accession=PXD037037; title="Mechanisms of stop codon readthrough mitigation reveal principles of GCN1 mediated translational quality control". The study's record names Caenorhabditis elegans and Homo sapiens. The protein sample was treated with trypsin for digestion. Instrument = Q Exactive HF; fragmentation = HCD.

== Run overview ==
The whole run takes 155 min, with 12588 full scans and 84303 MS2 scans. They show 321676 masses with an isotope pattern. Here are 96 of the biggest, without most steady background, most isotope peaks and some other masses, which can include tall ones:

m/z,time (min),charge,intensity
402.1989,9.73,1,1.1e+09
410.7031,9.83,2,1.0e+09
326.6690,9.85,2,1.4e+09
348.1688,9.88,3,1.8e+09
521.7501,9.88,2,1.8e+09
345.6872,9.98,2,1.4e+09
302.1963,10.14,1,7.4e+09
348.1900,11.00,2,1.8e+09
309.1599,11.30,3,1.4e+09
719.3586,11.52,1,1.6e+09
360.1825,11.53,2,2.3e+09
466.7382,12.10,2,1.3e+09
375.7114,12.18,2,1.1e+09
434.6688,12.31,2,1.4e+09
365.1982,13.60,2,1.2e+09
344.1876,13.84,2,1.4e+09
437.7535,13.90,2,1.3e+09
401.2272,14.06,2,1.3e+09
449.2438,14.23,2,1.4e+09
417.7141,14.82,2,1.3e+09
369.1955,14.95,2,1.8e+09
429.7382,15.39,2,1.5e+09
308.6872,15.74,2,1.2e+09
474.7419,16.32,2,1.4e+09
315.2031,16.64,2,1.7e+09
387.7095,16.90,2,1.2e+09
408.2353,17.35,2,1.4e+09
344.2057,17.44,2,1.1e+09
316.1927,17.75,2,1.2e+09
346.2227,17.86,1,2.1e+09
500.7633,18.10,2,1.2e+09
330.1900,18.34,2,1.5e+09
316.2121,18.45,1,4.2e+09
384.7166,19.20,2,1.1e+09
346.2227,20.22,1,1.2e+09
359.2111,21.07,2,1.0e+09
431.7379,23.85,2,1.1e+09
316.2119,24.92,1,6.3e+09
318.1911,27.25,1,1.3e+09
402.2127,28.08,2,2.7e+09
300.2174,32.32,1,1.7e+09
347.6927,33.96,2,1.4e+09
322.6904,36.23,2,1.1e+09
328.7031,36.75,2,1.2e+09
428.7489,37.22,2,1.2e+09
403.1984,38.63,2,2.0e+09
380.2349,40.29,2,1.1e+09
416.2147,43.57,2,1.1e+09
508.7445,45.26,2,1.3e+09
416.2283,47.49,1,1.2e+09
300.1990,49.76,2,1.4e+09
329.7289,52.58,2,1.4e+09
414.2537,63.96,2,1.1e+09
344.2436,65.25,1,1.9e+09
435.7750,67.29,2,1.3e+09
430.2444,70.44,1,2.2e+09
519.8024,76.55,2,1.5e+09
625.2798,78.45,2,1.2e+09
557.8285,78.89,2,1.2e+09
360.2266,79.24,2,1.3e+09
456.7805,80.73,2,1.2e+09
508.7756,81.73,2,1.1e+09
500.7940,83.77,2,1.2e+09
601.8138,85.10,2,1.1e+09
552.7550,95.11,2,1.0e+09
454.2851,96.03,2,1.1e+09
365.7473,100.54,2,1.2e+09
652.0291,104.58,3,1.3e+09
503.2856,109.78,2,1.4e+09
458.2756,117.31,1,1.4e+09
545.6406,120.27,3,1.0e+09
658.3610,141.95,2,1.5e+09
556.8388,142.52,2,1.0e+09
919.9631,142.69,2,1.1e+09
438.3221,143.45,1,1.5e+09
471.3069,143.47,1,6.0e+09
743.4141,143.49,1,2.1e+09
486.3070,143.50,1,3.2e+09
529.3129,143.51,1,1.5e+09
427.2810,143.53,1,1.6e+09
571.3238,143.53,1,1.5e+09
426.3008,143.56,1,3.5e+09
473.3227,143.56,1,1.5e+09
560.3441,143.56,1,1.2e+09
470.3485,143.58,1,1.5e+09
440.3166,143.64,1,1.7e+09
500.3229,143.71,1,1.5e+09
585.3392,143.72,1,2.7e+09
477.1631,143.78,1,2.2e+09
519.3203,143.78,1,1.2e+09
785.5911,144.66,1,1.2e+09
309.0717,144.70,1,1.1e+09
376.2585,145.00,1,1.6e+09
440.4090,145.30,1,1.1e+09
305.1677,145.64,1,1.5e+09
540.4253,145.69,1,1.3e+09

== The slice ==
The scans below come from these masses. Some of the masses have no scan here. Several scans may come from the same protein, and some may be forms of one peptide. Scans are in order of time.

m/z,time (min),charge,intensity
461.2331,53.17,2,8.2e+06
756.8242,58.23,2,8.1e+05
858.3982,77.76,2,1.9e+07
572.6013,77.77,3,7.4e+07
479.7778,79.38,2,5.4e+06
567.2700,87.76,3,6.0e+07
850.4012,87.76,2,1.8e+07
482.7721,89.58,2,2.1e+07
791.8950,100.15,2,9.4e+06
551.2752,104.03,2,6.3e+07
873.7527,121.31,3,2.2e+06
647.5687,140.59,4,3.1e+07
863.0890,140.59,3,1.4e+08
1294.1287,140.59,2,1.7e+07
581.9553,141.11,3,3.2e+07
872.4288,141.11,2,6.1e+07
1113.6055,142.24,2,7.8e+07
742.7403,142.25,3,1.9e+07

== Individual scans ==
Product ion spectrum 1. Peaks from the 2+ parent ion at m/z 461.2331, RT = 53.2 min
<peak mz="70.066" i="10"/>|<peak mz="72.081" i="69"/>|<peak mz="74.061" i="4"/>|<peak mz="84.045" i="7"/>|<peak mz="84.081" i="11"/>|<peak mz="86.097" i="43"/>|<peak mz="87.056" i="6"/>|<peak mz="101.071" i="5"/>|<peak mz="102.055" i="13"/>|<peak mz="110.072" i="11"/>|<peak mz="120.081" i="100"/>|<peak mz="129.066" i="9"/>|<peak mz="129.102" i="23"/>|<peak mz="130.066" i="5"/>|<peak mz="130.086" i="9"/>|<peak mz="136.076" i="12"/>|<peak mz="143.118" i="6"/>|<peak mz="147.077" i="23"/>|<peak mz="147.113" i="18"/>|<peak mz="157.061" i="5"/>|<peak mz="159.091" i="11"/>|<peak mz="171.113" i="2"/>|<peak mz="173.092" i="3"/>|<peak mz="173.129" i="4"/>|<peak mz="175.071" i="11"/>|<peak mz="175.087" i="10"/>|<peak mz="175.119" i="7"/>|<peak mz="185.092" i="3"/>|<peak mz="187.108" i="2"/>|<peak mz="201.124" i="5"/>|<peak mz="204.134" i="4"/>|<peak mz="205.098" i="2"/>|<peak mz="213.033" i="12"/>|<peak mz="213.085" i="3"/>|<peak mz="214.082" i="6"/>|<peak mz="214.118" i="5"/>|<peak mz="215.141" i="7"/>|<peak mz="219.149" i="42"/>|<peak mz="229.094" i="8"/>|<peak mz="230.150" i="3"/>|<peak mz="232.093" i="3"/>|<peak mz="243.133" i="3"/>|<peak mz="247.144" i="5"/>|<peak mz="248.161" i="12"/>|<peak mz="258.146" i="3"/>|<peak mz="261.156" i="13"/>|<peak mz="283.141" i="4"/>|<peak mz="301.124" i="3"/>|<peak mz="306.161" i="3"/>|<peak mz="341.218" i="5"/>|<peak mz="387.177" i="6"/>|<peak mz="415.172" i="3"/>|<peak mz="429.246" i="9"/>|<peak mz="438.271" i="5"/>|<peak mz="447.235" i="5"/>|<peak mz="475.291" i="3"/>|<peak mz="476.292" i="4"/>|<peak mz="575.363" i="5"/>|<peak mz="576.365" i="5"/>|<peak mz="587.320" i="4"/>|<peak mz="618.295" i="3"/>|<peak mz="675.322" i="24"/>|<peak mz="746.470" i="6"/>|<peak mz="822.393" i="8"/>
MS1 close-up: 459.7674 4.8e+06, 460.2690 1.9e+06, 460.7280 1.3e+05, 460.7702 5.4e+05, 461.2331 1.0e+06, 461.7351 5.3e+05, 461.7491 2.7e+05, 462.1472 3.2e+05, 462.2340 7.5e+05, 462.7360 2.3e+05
Annotated peaks: imm. V 72.08; imm. K-NH3 84.08; imm. N 87.06; imm. F 120.08; y1-H2O+ 129.10; y1-NH3+ 130.09; y1+ 147.11; imm. W 159.09; internal FG 205.10; a2+ 219.15; internal GGN 229.09; b2+ 247.14; y2+ 261.16; internal NWN 415.17; y3+ 447.24; y5+ 618.30; y6+ 675.32; y7+ 822.39
Top candidate: VFGGNWNK [confident, 99%]
Source protein: Vitellogenin-2 (vit-2, P05690) (or a close relative)

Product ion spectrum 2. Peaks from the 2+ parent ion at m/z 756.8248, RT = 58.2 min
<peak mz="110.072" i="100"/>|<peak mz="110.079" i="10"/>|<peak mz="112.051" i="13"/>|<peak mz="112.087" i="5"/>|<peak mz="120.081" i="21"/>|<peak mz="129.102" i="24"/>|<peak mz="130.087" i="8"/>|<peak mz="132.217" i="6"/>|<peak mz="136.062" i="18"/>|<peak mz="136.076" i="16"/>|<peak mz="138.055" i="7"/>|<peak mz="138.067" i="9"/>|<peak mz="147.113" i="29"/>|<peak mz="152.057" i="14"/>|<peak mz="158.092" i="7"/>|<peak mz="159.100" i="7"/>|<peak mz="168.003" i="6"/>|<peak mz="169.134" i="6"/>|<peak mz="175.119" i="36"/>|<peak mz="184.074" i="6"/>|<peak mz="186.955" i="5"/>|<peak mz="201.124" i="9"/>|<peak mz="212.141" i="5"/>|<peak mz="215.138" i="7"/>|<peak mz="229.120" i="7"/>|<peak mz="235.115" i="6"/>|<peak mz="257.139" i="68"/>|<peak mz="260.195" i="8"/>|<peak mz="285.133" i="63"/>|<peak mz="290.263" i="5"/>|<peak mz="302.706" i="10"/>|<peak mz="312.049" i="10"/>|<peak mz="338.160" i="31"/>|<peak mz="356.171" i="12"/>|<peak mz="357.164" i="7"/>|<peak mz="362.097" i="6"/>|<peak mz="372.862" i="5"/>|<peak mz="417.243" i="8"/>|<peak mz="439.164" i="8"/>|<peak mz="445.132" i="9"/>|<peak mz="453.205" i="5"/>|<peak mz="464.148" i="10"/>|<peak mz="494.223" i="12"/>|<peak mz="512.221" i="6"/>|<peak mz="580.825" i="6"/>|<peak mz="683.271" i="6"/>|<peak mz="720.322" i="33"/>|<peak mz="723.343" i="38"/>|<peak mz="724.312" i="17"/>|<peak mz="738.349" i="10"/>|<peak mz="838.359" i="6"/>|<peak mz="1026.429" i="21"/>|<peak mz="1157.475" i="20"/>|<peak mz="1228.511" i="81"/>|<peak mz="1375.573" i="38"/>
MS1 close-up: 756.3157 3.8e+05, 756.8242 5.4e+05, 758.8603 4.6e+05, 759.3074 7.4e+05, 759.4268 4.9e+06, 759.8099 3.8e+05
Annotated peaks: imm. H 110.07; imm. R-NH3 112.09; imm. F 120.08; imm. Y 136.08; y1-NH3+ 158.09; y1+ 175.12; a2+ 257.14; b2+ 285.13; b3-H2O+ 338.16; b3+ 356.17; y5+ 724.31; y6+ 838.36; y8+ 1026.43; y9+ 1157.48; y10+ 1228.51; y11+ 1375.57
Top candidate: HFAMSTNPC[Carbamidomethyl]YQ[Deamidated]R [probable, 95%]
Source protein: Vitellogenin-2 (vit-2, P05690)

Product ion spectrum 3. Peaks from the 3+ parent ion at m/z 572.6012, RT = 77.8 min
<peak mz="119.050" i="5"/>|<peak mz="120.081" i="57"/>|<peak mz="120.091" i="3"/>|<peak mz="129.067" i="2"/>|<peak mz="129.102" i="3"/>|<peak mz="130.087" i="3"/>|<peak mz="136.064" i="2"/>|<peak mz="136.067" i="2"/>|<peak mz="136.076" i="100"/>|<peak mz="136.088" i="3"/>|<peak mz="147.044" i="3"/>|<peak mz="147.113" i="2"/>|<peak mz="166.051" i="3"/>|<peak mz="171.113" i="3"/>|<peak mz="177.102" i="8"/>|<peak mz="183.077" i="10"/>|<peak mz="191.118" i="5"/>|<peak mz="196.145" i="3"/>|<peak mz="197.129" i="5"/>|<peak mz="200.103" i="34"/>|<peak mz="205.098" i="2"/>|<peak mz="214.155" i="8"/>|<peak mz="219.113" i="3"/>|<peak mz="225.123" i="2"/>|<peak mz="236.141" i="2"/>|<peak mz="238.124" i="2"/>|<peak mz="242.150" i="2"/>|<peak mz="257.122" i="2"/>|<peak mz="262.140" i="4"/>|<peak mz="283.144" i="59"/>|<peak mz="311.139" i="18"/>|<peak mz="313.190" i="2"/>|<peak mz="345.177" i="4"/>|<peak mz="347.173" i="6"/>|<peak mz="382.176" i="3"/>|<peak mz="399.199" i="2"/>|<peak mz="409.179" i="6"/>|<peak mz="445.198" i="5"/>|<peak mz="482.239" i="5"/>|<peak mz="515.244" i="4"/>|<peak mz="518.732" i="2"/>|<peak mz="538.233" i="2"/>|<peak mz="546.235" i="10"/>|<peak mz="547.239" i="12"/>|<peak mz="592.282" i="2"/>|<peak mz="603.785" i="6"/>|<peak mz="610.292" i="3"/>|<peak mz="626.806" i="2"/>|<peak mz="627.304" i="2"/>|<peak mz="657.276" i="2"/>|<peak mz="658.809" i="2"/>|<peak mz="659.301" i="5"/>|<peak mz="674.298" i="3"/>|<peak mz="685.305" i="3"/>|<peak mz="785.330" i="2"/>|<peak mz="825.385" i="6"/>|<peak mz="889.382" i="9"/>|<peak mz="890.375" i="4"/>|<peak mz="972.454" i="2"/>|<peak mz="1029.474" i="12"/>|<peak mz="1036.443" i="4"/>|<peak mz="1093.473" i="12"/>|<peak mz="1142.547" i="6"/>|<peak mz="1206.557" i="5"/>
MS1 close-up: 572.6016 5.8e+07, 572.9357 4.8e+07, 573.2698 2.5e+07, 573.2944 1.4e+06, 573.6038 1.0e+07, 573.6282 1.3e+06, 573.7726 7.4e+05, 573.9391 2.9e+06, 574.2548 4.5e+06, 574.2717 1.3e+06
Annotated peaks: imm. F 120.08; y1-H2O+ 129.10; y1-NH3+ 130.09; imm. Y 136.08; y1+ 147.11; internal IG 171.11; internal GF-CO 177.10; internal FA-CO 191.12; internal AQ 200.10; internal GF 205.10; internal QI-CO 214.16; internal FA 219.11; internal QI 242.15; internal QQ 257.12; y2+ 262.14; a2+ 283.14; b2+ 311.14; internal AQI 313.19; y3-CH4SO+ 345.18; internal FAQ 347.17; b3+ 382.18; y3+ 409.18; y7++ 445.20; y4-CH4SO+ 482.24; y9-CH4SO++ 515.24; y8++ 518.73; y9-H2O++ 538.23; y4+ 546.24; y9++ 547.24; y10++ 603.79; y5-CH4SO+ 610.29; y5-NH3+ 657.28; y11-H2O++ 658.81; y11-NH3++ 659.30; y5+ 674.30; y7-CH4SO+ 825.39; y7+ 889.38; y8-CH4SO+ 972.45; y9-CH4SO+ 1029.47; y8+ 1036.44; y9+ 1093.47; y10+ 1206.56
Top candidate: YFAQIGFSQQHM[Oxidation]DK [confident, 99%]
Source protein: Vitellogenin-2 (vit-2, P05690) (or a close relative)

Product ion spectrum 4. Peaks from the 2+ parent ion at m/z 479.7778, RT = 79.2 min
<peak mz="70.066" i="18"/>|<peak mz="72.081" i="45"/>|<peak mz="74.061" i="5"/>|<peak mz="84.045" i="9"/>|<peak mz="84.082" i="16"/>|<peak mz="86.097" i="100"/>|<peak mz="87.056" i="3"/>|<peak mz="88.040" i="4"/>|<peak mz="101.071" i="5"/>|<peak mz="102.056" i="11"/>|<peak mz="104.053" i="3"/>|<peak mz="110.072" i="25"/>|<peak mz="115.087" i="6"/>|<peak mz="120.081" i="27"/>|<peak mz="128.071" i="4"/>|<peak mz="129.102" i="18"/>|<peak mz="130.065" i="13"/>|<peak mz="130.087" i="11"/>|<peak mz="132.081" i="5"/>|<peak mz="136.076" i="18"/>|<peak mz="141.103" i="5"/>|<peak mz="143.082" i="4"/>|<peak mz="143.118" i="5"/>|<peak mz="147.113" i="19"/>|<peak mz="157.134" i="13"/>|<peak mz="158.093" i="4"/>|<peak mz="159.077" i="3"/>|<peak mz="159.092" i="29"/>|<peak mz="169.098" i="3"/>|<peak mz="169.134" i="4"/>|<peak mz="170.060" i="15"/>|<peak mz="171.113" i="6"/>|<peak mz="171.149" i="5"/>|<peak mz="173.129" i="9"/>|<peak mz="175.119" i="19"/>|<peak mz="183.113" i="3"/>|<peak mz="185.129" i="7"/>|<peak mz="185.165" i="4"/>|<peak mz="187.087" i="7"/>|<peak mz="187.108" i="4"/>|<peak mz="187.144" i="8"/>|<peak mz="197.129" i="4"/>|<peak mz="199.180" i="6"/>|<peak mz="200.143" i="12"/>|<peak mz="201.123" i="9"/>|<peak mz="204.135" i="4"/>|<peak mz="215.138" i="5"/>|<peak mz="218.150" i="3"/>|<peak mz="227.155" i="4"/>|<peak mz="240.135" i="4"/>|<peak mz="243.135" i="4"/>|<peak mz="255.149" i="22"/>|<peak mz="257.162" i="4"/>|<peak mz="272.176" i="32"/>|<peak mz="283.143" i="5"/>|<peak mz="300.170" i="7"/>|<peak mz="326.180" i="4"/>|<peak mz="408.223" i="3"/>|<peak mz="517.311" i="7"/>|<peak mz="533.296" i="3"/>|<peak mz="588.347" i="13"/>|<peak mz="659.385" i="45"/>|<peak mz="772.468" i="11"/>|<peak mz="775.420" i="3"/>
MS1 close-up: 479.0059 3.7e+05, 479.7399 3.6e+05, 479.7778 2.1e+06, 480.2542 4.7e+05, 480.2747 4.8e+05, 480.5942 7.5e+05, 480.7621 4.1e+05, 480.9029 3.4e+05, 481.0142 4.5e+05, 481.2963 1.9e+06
Annotated peaks: imm. V 72.08; imm. L/I 86.10; internal AA-CO 115.09; internal AA 143.08; internal LA-CO 157.13; y1-NH3+ 158.09; imm. W 159.09; internal SV-H2O 169.10; y1+ 175.12; internal LA 185.13; internal SV 187.11; y2-NH3+ 257.16; a2+ 272.18; b2+ 300.17; y5+ 517.31; y6+ 588.35; y7+ 659.39; y8+ 772.47
Top candidate: WLAAGSVVR [confident, 99%]
Source protein: Vitellogenin-2 (vit-2, P05690) (or a close relative)

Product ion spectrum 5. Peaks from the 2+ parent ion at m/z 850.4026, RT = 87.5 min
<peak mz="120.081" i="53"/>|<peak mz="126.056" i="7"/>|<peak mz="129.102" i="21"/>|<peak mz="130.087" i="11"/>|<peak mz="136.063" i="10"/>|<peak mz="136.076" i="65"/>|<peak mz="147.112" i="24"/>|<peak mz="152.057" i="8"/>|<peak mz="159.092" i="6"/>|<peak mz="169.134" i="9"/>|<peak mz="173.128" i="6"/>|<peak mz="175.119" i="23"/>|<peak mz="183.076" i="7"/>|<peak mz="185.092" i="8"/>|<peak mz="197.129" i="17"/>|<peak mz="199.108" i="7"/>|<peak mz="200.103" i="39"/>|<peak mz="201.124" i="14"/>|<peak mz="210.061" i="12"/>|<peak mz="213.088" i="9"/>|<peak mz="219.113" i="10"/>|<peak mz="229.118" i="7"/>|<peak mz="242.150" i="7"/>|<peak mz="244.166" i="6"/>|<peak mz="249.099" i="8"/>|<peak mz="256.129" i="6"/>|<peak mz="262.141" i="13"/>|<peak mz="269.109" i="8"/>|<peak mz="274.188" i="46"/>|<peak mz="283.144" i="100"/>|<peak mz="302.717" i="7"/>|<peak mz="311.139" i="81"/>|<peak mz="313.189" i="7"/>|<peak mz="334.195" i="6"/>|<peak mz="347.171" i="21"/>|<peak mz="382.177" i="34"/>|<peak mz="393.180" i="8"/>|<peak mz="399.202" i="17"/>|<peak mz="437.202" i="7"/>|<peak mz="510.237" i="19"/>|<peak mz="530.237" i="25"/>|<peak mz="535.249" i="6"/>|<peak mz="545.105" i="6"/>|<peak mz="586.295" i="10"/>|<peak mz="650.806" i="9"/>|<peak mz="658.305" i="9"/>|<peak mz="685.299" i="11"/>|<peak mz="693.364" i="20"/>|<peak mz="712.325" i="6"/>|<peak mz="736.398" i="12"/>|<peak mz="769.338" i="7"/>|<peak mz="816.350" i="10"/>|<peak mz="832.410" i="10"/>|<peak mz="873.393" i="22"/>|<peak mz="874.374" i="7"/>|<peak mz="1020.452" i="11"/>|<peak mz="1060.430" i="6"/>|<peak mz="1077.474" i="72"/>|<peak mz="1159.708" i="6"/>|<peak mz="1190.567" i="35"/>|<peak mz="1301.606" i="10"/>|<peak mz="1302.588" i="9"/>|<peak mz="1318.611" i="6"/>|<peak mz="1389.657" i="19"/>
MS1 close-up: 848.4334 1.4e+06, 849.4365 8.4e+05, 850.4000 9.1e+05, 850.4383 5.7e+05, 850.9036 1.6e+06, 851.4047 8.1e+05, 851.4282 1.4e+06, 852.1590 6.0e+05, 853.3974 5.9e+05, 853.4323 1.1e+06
Against scan 3, the neutral mass is about 15.99 Da lighter. The peaks in common include scan 3's b2+, b3+, y1+ and y2+. Moved by the same mass, divided by the ion's charge: that scan's y3+ to 393.18, y4+ to 530.24, y5+ to 658.31, y7+ to 873.39, y7++ to 437.20.
Annotated peaks: imm. F 120.08; y1-H2O+ 129.10; y1-NH3+ 130.09; imm. Y 136.08; y1+ 147.11; internal AQ 200.10; internal FA 219.11; internal QI 242.15; y2+ 262.14; internal HM 269.11; a2+ 283.14; b2+ 311.14; internal AQI 313.19; internal FAQ 347.17; b3+ 382.18; y3+ 393.18; y7++ 437.20; b4+ 510.24; y4+ 530.24; y11-H2O++ 650.81; y5+ 658.31; y6-NH3+ 769.34; y7+ 873.39; y8+ 1020.45; y9+ 1077.47; y10+ 1190.57; y11-NH3+ 1301.61; y11+ 1318.61; y12+ 1389.66
Top candidate: YFAQIGFSQQHMDK [confident, 99%]
Source protein: Vitellogenin-2 (vit-2, P05690) (or a close relative)

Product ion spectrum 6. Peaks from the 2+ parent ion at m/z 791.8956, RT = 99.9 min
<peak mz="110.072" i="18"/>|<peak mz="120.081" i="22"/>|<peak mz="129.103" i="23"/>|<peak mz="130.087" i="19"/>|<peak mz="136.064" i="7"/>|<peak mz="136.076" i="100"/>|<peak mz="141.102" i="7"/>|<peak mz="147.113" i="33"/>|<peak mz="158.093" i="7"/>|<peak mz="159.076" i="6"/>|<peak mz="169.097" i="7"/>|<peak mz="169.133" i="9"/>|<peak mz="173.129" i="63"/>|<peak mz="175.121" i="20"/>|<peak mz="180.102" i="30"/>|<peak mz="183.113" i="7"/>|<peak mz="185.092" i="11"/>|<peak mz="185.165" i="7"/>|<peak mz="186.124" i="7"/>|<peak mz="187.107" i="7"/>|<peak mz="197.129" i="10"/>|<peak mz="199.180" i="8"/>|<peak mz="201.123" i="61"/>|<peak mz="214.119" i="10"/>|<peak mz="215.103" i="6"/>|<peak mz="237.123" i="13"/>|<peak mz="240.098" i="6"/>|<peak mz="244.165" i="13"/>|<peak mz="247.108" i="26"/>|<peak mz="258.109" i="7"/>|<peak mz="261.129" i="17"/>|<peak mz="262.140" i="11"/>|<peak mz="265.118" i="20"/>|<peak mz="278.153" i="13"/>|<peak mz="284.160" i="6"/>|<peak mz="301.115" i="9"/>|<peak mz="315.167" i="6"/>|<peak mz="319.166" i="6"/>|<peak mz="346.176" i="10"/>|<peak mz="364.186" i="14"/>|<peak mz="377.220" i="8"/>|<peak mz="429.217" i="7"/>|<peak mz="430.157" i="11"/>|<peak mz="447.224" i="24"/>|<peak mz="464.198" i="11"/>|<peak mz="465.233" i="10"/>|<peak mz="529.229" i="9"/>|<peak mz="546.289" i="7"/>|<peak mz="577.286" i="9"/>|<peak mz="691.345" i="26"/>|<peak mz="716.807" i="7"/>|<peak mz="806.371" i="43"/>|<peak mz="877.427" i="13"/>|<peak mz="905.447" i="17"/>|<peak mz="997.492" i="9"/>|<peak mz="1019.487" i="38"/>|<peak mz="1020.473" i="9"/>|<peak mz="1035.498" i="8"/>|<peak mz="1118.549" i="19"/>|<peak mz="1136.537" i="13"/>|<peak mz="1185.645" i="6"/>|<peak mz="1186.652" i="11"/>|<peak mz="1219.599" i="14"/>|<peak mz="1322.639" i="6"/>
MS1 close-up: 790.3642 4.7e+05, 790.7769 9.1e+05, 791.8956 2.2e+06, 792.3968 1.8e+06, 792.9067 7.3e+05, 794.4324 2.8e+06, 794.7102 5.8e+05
Annotated peaks: y1-H2O+ 129.10; y1-NH3+ 130.09; imm. Y 136.08; y1+ 147.11; a2+ 173.13; b2-H2O+ 183.11; internal VN-CO 186.12; internal VN[Deamidated]-CO 187.11; b2+ 201.12; internal VN 214.12; internal VN[Deamidated] 215.10; internal YT-CO 237.12; internal QE-H2O 240.10; internal YT-H2O 247.11; internal QE 258.11; y2-NH3+ 261.13; internal YT 265.12; y2+ 278.15; internal N[Deamidated]GQ 301.12; internal TVN 315.17; b3-H2O+ 346.18; b3+ 364.19; y3+ 377.22; internal N[Deamidated]GQE 430.16; b4-H2O+ 447.22; b4+ 465.23; b5-H2O+ 546.29; y6+ 691.35; y7+ 806.37; y8+ 905.45; y9+ 1019.49; y10+ 1118.55; y11+ 1219.60
Top candidate: SLYTVNVN[Deamidated]GQEVMK [confident, 98%]
Source protein: Vitellogenin-2 (vit-2, P05690) (or a close relative)

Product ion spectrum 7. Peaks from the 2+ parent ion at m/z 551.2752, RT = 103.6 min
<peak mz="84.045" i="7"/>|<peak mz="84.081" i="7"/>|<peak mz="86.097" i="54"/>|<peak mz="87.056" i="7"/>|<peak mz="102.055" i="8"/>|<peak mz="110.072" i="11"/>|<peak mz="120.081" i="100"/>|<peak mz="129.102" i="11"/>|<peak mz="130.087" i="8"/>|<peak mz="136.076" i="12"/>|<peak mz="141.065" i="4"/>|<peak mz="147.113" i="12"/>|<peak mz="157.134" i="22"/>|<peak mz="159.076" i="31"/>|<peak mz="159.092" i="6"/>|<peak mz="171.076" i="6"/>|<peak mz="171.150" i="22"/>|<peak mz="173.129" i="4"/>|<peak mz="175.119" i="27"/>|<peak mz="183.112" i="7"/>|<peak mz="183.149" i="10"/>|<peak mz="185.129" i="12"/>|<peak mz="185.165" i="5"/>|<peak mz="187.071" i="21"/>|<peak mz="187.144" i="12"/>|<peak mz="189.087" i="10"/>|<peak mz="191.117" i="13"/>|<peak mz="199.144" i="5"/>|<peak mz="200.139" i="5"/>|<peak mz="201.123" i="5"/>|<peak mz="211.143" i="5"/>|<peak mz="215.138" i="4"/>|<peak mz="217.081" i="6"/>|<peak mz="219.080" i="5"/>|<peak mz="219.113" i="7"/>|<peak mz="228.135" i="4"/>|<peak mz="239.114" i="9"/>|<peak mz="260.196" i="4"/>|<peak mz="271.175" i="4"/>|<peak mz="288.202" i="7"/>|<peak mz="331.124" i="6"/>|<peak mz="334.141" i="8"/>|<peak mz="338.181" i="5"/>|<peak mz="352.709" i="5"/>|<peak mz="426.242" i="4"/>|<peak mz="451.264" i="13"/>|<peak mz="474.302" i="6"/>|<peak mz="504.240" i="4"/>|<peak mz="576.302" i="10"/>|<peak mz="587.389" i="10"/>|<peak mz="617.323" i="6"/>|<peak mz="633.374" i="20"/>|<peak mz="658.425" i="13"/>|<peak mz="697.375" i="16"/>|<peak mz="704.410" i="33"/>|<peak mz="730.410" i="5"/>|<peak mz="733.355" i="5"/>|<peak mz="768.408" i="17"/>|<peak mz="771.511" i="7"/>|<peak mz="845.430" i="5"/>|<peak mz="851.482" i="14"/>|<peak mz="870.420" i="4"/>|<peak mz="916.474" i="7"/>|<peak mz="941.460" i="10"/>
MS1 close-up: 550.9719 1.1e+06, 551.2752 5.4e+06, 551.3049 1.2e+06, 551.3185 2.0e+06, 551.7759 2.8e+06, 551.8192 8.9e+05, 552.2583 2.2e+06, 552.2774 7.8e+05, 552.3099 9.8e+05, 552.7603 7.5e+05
Annotated peaks: imm. L/I 86.10; imm. F 120.08; imm. Y 136.08; a2+ 159.08; y1+ 175.12; b2+ 187.07; internal AF-CO 191.12; internal AM[Oxidation] 219.08; internal AF 219.11; y2-NH3+ 271.18; y2+ 288.20; b3+ 334.14; y3+ 451.26; y5-CH4SO+ 633.37; y5+ 697.38; y6-CH4SO+ 704.41; y6+ 768.41; y7-CH4SO+ 851.48
Top candidate: DAFAM[Oxidation]VYLR [confident, 99%]
Source protein: Vitellogenin-2 (vit-2, P05690) (or a close relative)

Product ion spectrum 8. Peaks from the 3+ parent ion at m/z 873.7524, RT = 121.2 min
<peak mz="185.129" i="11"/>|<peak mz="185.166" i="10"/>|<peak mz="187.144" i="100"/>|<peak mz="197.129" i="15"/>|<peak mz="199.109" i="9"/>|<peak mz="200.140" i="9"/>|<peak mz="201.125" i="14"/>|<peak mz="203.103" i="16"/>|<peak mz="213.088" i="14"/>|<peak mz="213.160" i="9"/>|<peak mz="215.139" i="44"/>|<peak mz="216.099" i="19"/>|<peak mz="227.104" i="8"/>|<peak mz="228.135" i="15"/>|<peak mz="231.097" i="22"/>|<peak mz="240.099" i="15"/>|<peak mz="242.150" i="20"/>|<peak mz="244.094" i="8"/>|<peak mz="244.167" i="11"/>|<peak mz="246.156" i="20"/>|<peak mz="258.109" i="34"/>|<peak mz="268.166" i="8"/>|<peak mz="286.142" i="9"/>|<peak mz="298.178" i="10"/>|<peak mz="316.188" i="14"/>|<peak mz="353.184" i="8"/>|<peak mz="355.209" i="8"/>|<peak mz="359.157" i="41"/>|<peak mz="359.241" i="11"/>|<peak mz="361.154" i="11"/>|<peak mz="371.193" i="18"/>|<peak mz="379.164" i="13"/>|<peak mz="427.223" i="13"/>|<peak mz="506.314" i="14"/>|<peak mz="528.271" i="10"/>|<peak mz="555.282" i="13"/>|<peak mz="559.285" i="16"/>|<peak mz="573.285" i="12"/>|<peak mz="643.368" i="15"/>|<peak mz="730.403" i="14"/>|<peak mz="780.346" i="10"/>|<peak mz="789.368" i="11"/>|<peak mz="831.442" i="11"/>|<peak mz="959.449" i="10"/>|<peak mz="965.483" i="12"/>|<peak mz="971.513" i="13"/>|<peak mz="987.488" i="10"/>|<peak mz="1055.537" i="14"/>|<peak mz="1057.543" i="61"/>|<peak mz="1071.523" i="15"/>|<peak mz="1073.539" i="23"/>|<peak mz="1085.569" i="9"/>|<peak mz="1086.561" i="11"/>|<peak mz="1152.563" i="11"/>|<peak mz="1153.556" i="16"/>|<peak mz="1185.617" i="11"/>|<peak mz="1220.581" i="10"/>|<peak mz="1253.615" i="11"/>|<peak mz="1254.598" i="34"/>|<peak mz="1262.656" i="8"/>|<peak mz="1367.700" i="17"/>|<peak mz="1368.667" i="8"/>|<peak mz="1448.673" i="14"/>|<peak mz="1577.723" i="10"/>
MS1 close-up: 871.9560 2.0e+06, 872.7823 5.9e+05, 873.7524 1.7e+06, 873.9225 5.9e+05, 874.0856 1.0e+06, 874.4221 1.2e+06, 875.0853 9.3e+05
Annotated peaks: internal LA 185.13; a2+ 187.14; b2-H2O+ 197.13; internal TE-CO 203.10; internal TE-H2O 213.09; b2+ 215.14; internal EN-CO 216.10; internal TE 231.10; internal EQ-H2O 240.10; internal QI 242.15; internal EN 244.09; y2+ 246.16; internal EQ 258.11; b3-H2O+ 298.18; b3+ 316.19; internal EQI-H2O 353.18; internal TEQ 359.16; y3+ 359.24; internal EQI 371.19; b4-H2O+ 427.22; y4+ 506.31; y9-H2O++ 528.27; b5-H2O+ 555.28; b5+ 573.29; y5+ 643.37; y6+ 730.40; y13-H2O++ 780.35; y13++ 789.37; y7+ 831.44; y9-H2O+ 1055.54; y9+ 1073.54; b10-H2O+ 1153.56; y10+ 1220.58; y12+ 1448.67; y13+ 1577.72
Top candidate: TITEQIQEVENNM[Oxidation]P[Oxidation]ETSHFLAR [likely, 70%]
Source protein: Vitellogenin-2 (vit-2, P05690), if the peptide is right

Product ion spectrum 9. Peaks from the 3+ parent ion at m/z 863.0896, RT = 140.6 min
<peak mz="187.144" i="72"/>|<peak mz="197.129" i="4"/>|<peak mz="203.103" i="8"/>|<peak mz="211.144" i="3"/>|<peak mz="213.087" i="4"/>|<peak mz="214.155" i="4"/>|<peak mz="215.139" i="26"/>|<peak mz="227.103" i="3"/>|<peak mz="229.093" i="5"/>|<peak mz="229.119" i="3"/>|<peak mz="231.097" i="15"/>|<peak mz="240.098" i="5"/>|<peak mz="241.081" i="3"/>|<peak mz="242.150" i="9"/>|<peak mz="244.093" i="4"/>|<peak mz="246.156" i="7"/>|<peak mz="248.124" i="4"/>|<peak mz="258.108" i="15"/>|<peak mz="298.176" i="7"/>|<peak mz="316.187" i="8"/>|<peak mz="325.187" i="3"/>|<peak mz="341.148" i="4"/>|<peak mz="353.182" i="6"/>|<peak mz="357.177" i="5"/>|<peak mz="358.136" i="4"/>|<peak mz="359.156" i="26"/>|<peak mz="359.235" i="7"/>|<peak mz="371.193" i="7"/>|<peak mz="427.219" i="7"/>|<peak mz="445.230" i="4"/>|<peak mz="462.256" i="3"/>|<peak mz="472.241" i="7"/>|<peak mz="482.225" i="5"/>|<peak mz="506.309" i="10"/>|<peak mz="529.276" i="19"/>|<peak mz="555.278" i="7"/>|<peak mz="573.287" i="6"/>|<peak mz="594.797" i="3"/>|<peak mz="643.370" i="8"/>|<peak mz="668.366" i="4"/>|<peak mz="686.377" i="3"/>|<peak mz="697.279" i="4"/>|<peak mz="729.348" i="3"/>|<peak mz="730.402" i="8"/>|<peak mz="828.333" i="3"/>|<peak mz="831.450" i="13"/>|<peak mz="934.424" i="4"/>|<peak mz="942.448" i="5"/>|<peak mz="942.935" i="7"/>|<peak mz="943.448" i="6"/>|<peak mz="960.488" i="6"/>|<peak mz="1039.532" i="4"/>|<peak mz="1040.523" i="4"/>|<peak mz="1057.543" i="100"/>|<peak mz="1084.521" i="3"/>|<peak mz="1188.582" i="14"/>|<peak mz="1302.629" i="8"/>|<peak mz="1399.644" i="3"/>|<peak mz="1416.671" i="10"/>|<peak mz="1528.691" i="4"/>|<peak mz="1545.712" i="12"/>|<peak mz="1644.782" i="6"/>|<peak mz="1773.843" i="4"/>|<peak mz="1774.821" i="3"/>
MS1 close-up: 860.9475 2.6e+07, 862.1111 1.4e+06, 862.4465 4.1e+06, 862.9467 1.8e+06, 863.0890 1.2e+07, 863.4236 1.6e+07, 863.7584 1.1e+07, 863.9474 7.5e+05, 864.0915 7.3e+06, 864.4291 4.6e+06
Annotated peaks: a2+ 187.14; b2-H2O+ 197.13; internal TE-CO 203.10; internal TE-H2O 213.09; internal QI-CO 214.16; b2+ 215.14; internal PE 227.10; internal NN 229.09; internal EV 229.12; internal TE 231.10; internal EQ-H2O 240.10; internal QI 242.15; internal EN 244.09; y2+ 246.16; internal EQ 258.11; b3-H2O+ 298.18; b3+ 316.19; internal TEQ-H2O 341.15; internal EQI-H2O 353.18; internal QEV 357.18; internal ENN 358.14; internal TEQ 359.16; internal EQI 371.19; b4-H2O+ 427.22; b4+ 445.23; internal ITEQ 472.24; y4+ 506.31; y9++ 529.28; b5-H2O+ 555.28; b5+ 573.29; y10++ 594.80; y5+ 643.37; b6-H2O+ 668.37; b6+ 686.38; y6+ 730.40; y7+ 831.45; y16-H2O++ 942.45; y16-NH3++ 942.94; y8+ 960.49; y9-H2O+ 1039.53; y9-NH3+ 1040.52; y9+ 1057.54; y10+ 1188.58; y11+ 1302.63; y12+ 1416.67; y13-NH3+ 1528.69; y13+ 1545.71; y14+ 1644.78
Top candidate: TITEQIQEVENNMPETSHFLAR [confident, 99%]
Source protein: Vitellogenin-2 (vit-2, P05690)

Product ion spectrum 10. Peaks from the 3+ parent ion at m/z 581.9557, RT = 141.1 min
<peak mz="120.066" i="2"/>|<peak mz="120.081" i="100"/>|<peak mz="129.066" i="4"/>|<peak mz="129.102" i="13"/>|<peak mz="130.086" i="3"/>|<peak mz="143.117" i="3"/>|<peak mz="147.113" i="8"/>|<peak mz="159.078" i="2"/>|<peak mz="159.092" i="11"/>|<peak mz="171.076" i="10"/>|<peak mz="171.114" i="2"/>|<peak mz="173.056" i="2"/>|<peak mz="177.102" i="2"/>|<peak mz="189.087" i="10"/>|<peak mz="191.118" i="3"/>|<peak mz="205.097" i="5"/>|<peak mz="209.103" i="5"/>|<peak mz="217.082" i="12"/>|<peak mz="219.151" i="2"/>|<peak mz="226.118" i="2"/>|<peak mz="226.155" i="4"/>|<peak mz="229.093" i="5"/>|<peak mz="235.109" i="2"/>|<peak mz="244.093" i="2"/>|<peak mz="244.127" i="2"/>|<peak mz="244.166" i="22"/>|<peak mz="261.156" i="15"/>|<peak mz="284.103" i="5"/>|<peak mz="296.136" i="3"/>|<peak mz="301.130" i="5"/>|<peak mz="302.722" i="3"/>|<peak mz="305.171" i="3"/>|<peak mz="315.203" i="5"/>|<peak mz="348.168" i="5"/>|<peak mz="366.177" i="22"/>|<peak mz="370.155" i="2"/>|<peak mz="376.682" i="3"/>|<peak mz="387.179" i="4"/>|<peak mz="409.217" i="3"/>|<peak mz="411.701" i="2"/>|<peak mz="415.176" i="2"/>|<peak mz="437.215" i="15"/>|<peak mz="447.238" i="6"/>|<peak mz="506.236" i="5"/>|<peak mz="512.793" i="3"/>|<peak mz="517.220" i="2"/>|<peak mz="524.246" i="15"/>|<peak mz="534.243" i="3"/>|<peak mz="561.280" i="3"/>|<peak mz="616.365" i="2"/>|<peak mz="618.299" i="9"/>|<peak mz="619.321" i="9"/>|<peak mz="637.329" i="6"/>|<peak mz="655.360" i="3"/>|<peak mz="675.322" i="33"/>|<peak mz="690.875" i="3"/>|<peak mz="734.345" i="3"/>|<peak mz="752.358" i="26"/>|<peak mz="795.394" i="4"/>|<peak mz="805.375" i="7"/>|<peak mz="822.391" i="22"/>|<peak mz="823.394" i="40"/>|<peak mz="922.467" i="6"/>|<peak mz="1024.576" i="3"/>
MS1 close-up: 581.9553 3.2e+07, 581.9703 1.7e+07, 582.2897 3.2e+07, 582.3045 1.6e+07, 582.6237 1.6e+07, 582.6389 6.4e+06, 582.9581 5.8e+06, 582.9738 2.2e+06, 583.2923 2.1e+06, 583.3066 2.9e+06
Relative to scan 1, the neutral mass is about 822.39 Da heavier. The peaks in common include scan 1's y1+, y2+, y3+, y5+, y6+ and y7+.
Annotated peaks: imm. F 120.08; y1-H2O+ 129.10; y1-NH3+ 130.09; internal AV-CO 143.12; y1+ 147.11; internal AS 159.08; imm. W 159.09; internal AV 171.11; internal FG-CO 177.10; internal FG 205.10; internal HA 209.10; internal GGN 229.09; y2-NH3+ 244.13; y2+ 261.16; internal HAS 296.14; internal NW 301.13; b3-H2O+ 348.17; b3+ 366.18; b7++ 376.68; a4+ 409.22; y7++ 411.70; internal NWN 415.18; b4+ 437.22; y3+ 447.24; b5-H2O+ 506.24; b5+ 524.25; y4+ 561.28; y5+ 618.30; b6-H2O+ 619.32; b6+ 637.33; y6+ 675.32; b7-H2O+ 734.35; b7+ 752.36; y7+ 822.39; b8+ 823.39; b9+ 922.47
Top candidate: DLHASLDAVFGGNWNK [confident, 99%]
Source protein: Vitellogenin-2 (vit-2, P05690) (or a close relative)

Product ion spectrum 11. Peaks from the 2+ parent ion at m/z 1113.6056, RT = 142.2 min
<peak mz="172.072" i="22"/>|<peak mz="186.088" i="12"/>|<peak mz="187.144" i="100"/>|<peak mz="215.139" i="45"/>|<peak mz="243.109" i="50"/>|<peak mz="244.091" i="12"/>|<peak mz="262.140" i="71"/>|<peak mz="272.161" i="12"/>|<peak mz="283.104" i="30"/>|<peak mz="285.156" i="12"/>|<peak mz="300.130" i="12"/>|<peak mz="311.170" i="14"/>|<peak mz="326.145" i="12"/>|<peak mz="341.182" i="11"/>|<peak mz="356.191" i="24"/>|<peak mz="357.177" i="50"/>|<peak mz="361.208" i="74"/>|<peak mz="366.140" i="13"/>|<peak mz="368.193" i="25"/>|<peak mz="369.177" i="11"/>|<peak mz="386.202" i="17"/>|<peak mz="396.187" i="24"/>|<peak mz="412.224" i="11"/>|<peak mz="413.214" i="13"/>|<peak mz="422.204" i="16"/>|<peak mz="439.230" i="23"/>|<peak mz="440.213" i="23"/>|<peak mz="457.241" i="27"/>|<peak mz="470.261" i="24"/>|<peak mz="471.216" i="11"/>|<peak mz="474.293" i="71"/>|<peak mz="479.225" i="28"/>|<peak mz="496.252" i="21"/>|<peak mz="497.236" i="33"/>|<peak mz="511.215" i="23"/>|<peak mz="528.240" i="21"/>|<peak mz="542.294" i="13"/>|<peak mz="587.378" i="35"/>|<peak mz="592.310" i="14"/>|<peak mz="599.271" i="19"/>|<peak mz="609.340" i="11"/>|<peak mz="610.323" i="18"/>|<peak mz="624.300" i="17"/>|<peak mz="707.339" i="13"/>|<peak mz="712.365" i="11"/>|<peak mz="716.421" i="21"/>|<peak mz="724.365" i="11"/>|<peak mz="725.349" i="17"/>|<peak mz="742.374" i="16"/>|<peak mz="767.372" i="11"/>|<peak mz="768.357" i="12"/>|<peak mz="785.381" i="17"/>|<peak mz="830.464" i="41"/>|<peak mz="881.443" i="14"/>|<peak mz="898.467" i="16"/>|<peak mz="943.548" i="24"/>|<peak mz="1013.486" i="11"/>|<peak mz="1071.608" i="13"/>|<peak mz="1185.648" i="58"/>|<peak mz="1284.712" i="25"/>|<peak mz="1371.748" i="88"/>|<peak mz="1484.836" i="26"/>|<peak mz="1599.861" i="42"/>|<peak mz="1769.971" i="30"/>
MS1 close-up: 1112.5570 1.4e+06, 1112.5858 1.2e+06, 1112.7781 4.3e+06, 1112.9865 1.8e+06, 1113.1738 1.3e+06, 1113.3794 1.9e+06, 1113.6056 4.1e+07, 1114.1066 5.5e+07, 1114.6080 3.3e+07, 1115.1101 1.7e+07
Annotated peaks: internal GN 172.07; internal NA 186.09; a2+ 187.14; b2+ 215.14; internal NQ 243.11; internal NE 244.09; y2+ 262.14; b3+ 272.16; internal IGN 285.16; internal GNAG 300.13; internal NQL 356.19; internal LNE 357.18; y3+ 361.21; b4-H2O+ 368.19; b4-NH3+ 369.18; b4+ 386.20; b5-H2O+ 439.23; b5-NH3+ 440.21; b5+ 457.24; internal LNEI 470.26; y4+ 474.29; b6-H2O+ 496.25; b6-NH3+ 497.24; y5+ 587.38; b7-H2O+ 609.34; b7-NH3+ 610.32; y6+ 716.42; b8-H2O+ 724.37; b8-NH3+ 725.35; b8+ 742.37; y7+ 830.46; y8+ 943.55; y9+ 1071.61; y10+ 1185.65; y11+ 1284.71; y12+ 1371.75; y13+ 1484.84; y14+ 1599.86; y16+ 1769.97
Top candidate: TIGNAGLDISVNQLNEIIVDK [confident, 99%]
Source protein: Vitellogenin-2 (vit-2, P05690)

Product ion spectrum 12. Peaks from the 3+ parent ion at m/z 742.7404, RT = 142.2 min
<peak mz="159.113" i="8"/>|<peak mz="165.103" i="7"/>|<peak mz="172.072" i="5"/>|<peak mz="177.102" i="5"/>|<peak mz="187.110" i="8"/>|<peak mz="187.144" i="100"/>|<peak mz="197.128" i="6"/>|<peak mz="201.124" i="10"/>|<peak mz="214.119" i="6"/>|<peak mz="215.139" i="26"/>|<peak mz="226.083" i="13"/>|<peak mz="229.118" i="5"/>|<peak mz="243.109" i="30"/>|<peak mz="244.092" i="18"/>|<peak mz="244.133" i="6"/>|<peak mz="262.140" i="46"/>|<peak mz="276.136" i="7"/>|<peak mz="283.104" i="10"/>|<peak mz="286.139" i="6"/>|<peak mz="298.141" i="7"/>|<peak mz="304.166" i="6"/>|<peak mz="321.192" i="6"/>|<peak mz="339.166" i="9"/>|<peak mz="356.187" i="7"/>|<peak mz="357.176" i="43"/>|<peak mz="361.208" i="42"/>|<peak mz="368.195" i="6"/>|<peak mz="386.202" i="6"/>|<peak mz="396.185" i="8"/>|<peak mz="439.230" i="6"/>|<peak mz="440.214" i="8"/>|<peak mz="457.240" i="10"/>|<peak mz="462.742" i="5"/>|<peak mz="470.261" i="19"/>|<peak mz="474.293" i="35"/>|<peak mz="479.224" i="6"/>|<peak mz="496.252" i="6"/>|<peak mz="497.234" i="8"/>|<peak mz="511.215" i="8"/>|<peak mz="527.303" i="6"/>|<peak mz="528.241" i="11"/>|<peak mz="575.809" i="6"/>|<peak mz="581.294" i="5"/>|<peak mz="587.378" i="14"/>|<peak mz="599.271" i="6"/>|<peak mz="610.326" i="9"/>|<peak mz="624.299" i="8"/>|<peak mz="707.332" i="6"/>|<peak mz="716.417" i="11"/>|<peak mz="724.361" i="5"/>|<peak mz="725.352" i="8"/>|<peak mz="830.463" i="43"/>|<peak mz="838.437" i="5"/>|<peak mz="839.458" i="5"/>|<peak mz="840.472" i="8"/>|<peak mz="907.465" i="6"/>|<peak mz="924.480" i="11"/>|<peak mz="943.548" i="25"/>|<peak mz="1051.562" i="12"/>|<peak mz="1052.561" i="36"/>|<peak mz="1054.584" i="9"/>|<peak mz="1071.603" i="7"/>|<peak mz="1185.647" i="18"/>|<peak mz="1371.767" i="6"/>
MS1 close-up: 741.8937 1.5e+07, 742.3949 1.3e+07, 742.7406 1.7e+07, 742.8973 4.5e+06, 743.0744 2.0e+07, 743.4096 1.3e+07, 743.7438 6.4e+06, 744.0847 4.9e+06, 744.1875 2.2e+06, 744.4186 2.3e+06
The same neutral mass as scan 11, at another charge and at about the same time. Recurring here: that scan's y3+, y4+, y5+, y6+, y7+, y8+, y9+ and y10+.
Annotated peaks: internal GN 172.07; a2+ 187.14; b2-H2O+ 197.13; internal IS 201.12; internal VN 214.12; b2+ 215.14; internal NE-H2O 226.08; internal LD 229.12; internal NQ 243.11; internal NE 244.09; y2-H2O+ 244.13; y2+ 262.14; internal GLD 286.14; internal LNE-H2O 339.17; internal LNE 357.18; y3+ 361.21; b4-H2O+ 368.20; b4+ 386.20; b5-H2O+ 439.23; b5-NH3+ 440.21; b5+ 457.24; internal LNEI 470.26; y4+ 474.29; b6-H2O+ 496.25; b6-NH3+ 497.23; y9-H2O++ 527.30; y5+ 587.38; b7-NH3+ 610.33; y6+ 716.42; b8-H2O+ 724.36; b8-NH3+ 725.35; y7+ 830.46; b9-NH3+ 838.44; b10-H2O+ 924.48; y8+ 943.55; y9-NH3+ 1054.58; y9+ 1071.60; y10+ 1185.65
Top candidate: TIGNAGLDISVNQLNEIIVDK [confident, 99%]
Source protein: Vitellogenin-2 (vit-2, P05690)

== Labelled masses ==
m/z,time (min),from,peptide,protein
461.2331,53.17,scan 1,VFGGNWNK,vit-2 (or a close relative)
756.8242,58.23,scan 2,HFAMSTNPC[Carbamidomethyl]YQ[Deamidated]R,vit-2
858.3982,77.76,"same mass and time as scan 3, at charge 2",YFAQIGFSQQHM[Oxidation]DK,vit-2 (or a close relative)
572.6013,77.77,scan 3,YFAQIGFSQQHM[Oxidation]DK,vit-2 (or a close relative)
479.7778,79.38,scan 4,WLAAGSVVR,vit-2 (or a close relative)
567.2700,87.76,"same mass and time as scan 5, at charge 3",YFAQIGFSQQHMDK,vit-2 (or a close relative)
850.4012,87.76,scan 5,YFAQIGFSQQHMDK,vit-2 (or a close relative)
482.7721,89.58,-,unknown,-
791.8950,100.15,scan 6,SLYTVNVN[Deamidated]GQEVMK,vit-2 (or a close relative)
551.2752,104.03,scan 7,DAFAM[Oxidation]VYLR,vit-2 (or a close relative)
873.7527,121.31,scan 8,TITEQIQEVENNM[Oxidation]P[Oxidation]ETSHFLAR (uncertain),"vit-2, if the peptide is right"
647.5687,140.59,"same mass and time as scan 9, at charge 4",TITEQIQEVENNMPETSHFLAR,vit-2
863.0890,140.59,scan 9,TITEQIQEVENNMPETSHFLAR,vit-2
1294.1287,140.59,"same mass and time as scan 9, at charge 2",TITEQIQEVENNMPETSHFLAR,vit-2
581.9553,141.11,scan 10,DLHASLDAVFGGNWNK,vit-2 (or a close relative)
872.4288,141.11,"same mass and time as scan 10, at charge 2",DLHASLDAVFGGNWNK,vit-2 (or a close relative)
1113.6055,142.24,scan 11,TIGNAGLDISVNQLNEIIVDK,vit-2
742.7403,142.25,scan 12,TIGNAGLDISVNQLNEIIVDK,vit-2

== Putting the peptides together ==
- Scans 1, 2, 3, 4, 5, 6, 7, 9, 10, 11 and 12: 9 peptides of Vitellogenin-2 (vit-2, P05690). These scans cover residues 257-270, 338-359, 460-468, 514-534, 619-630, 686-715 and 767-775 of its 1613 residues. 6 of the peptides could also come from a close relative. Scan 8 may belong here too.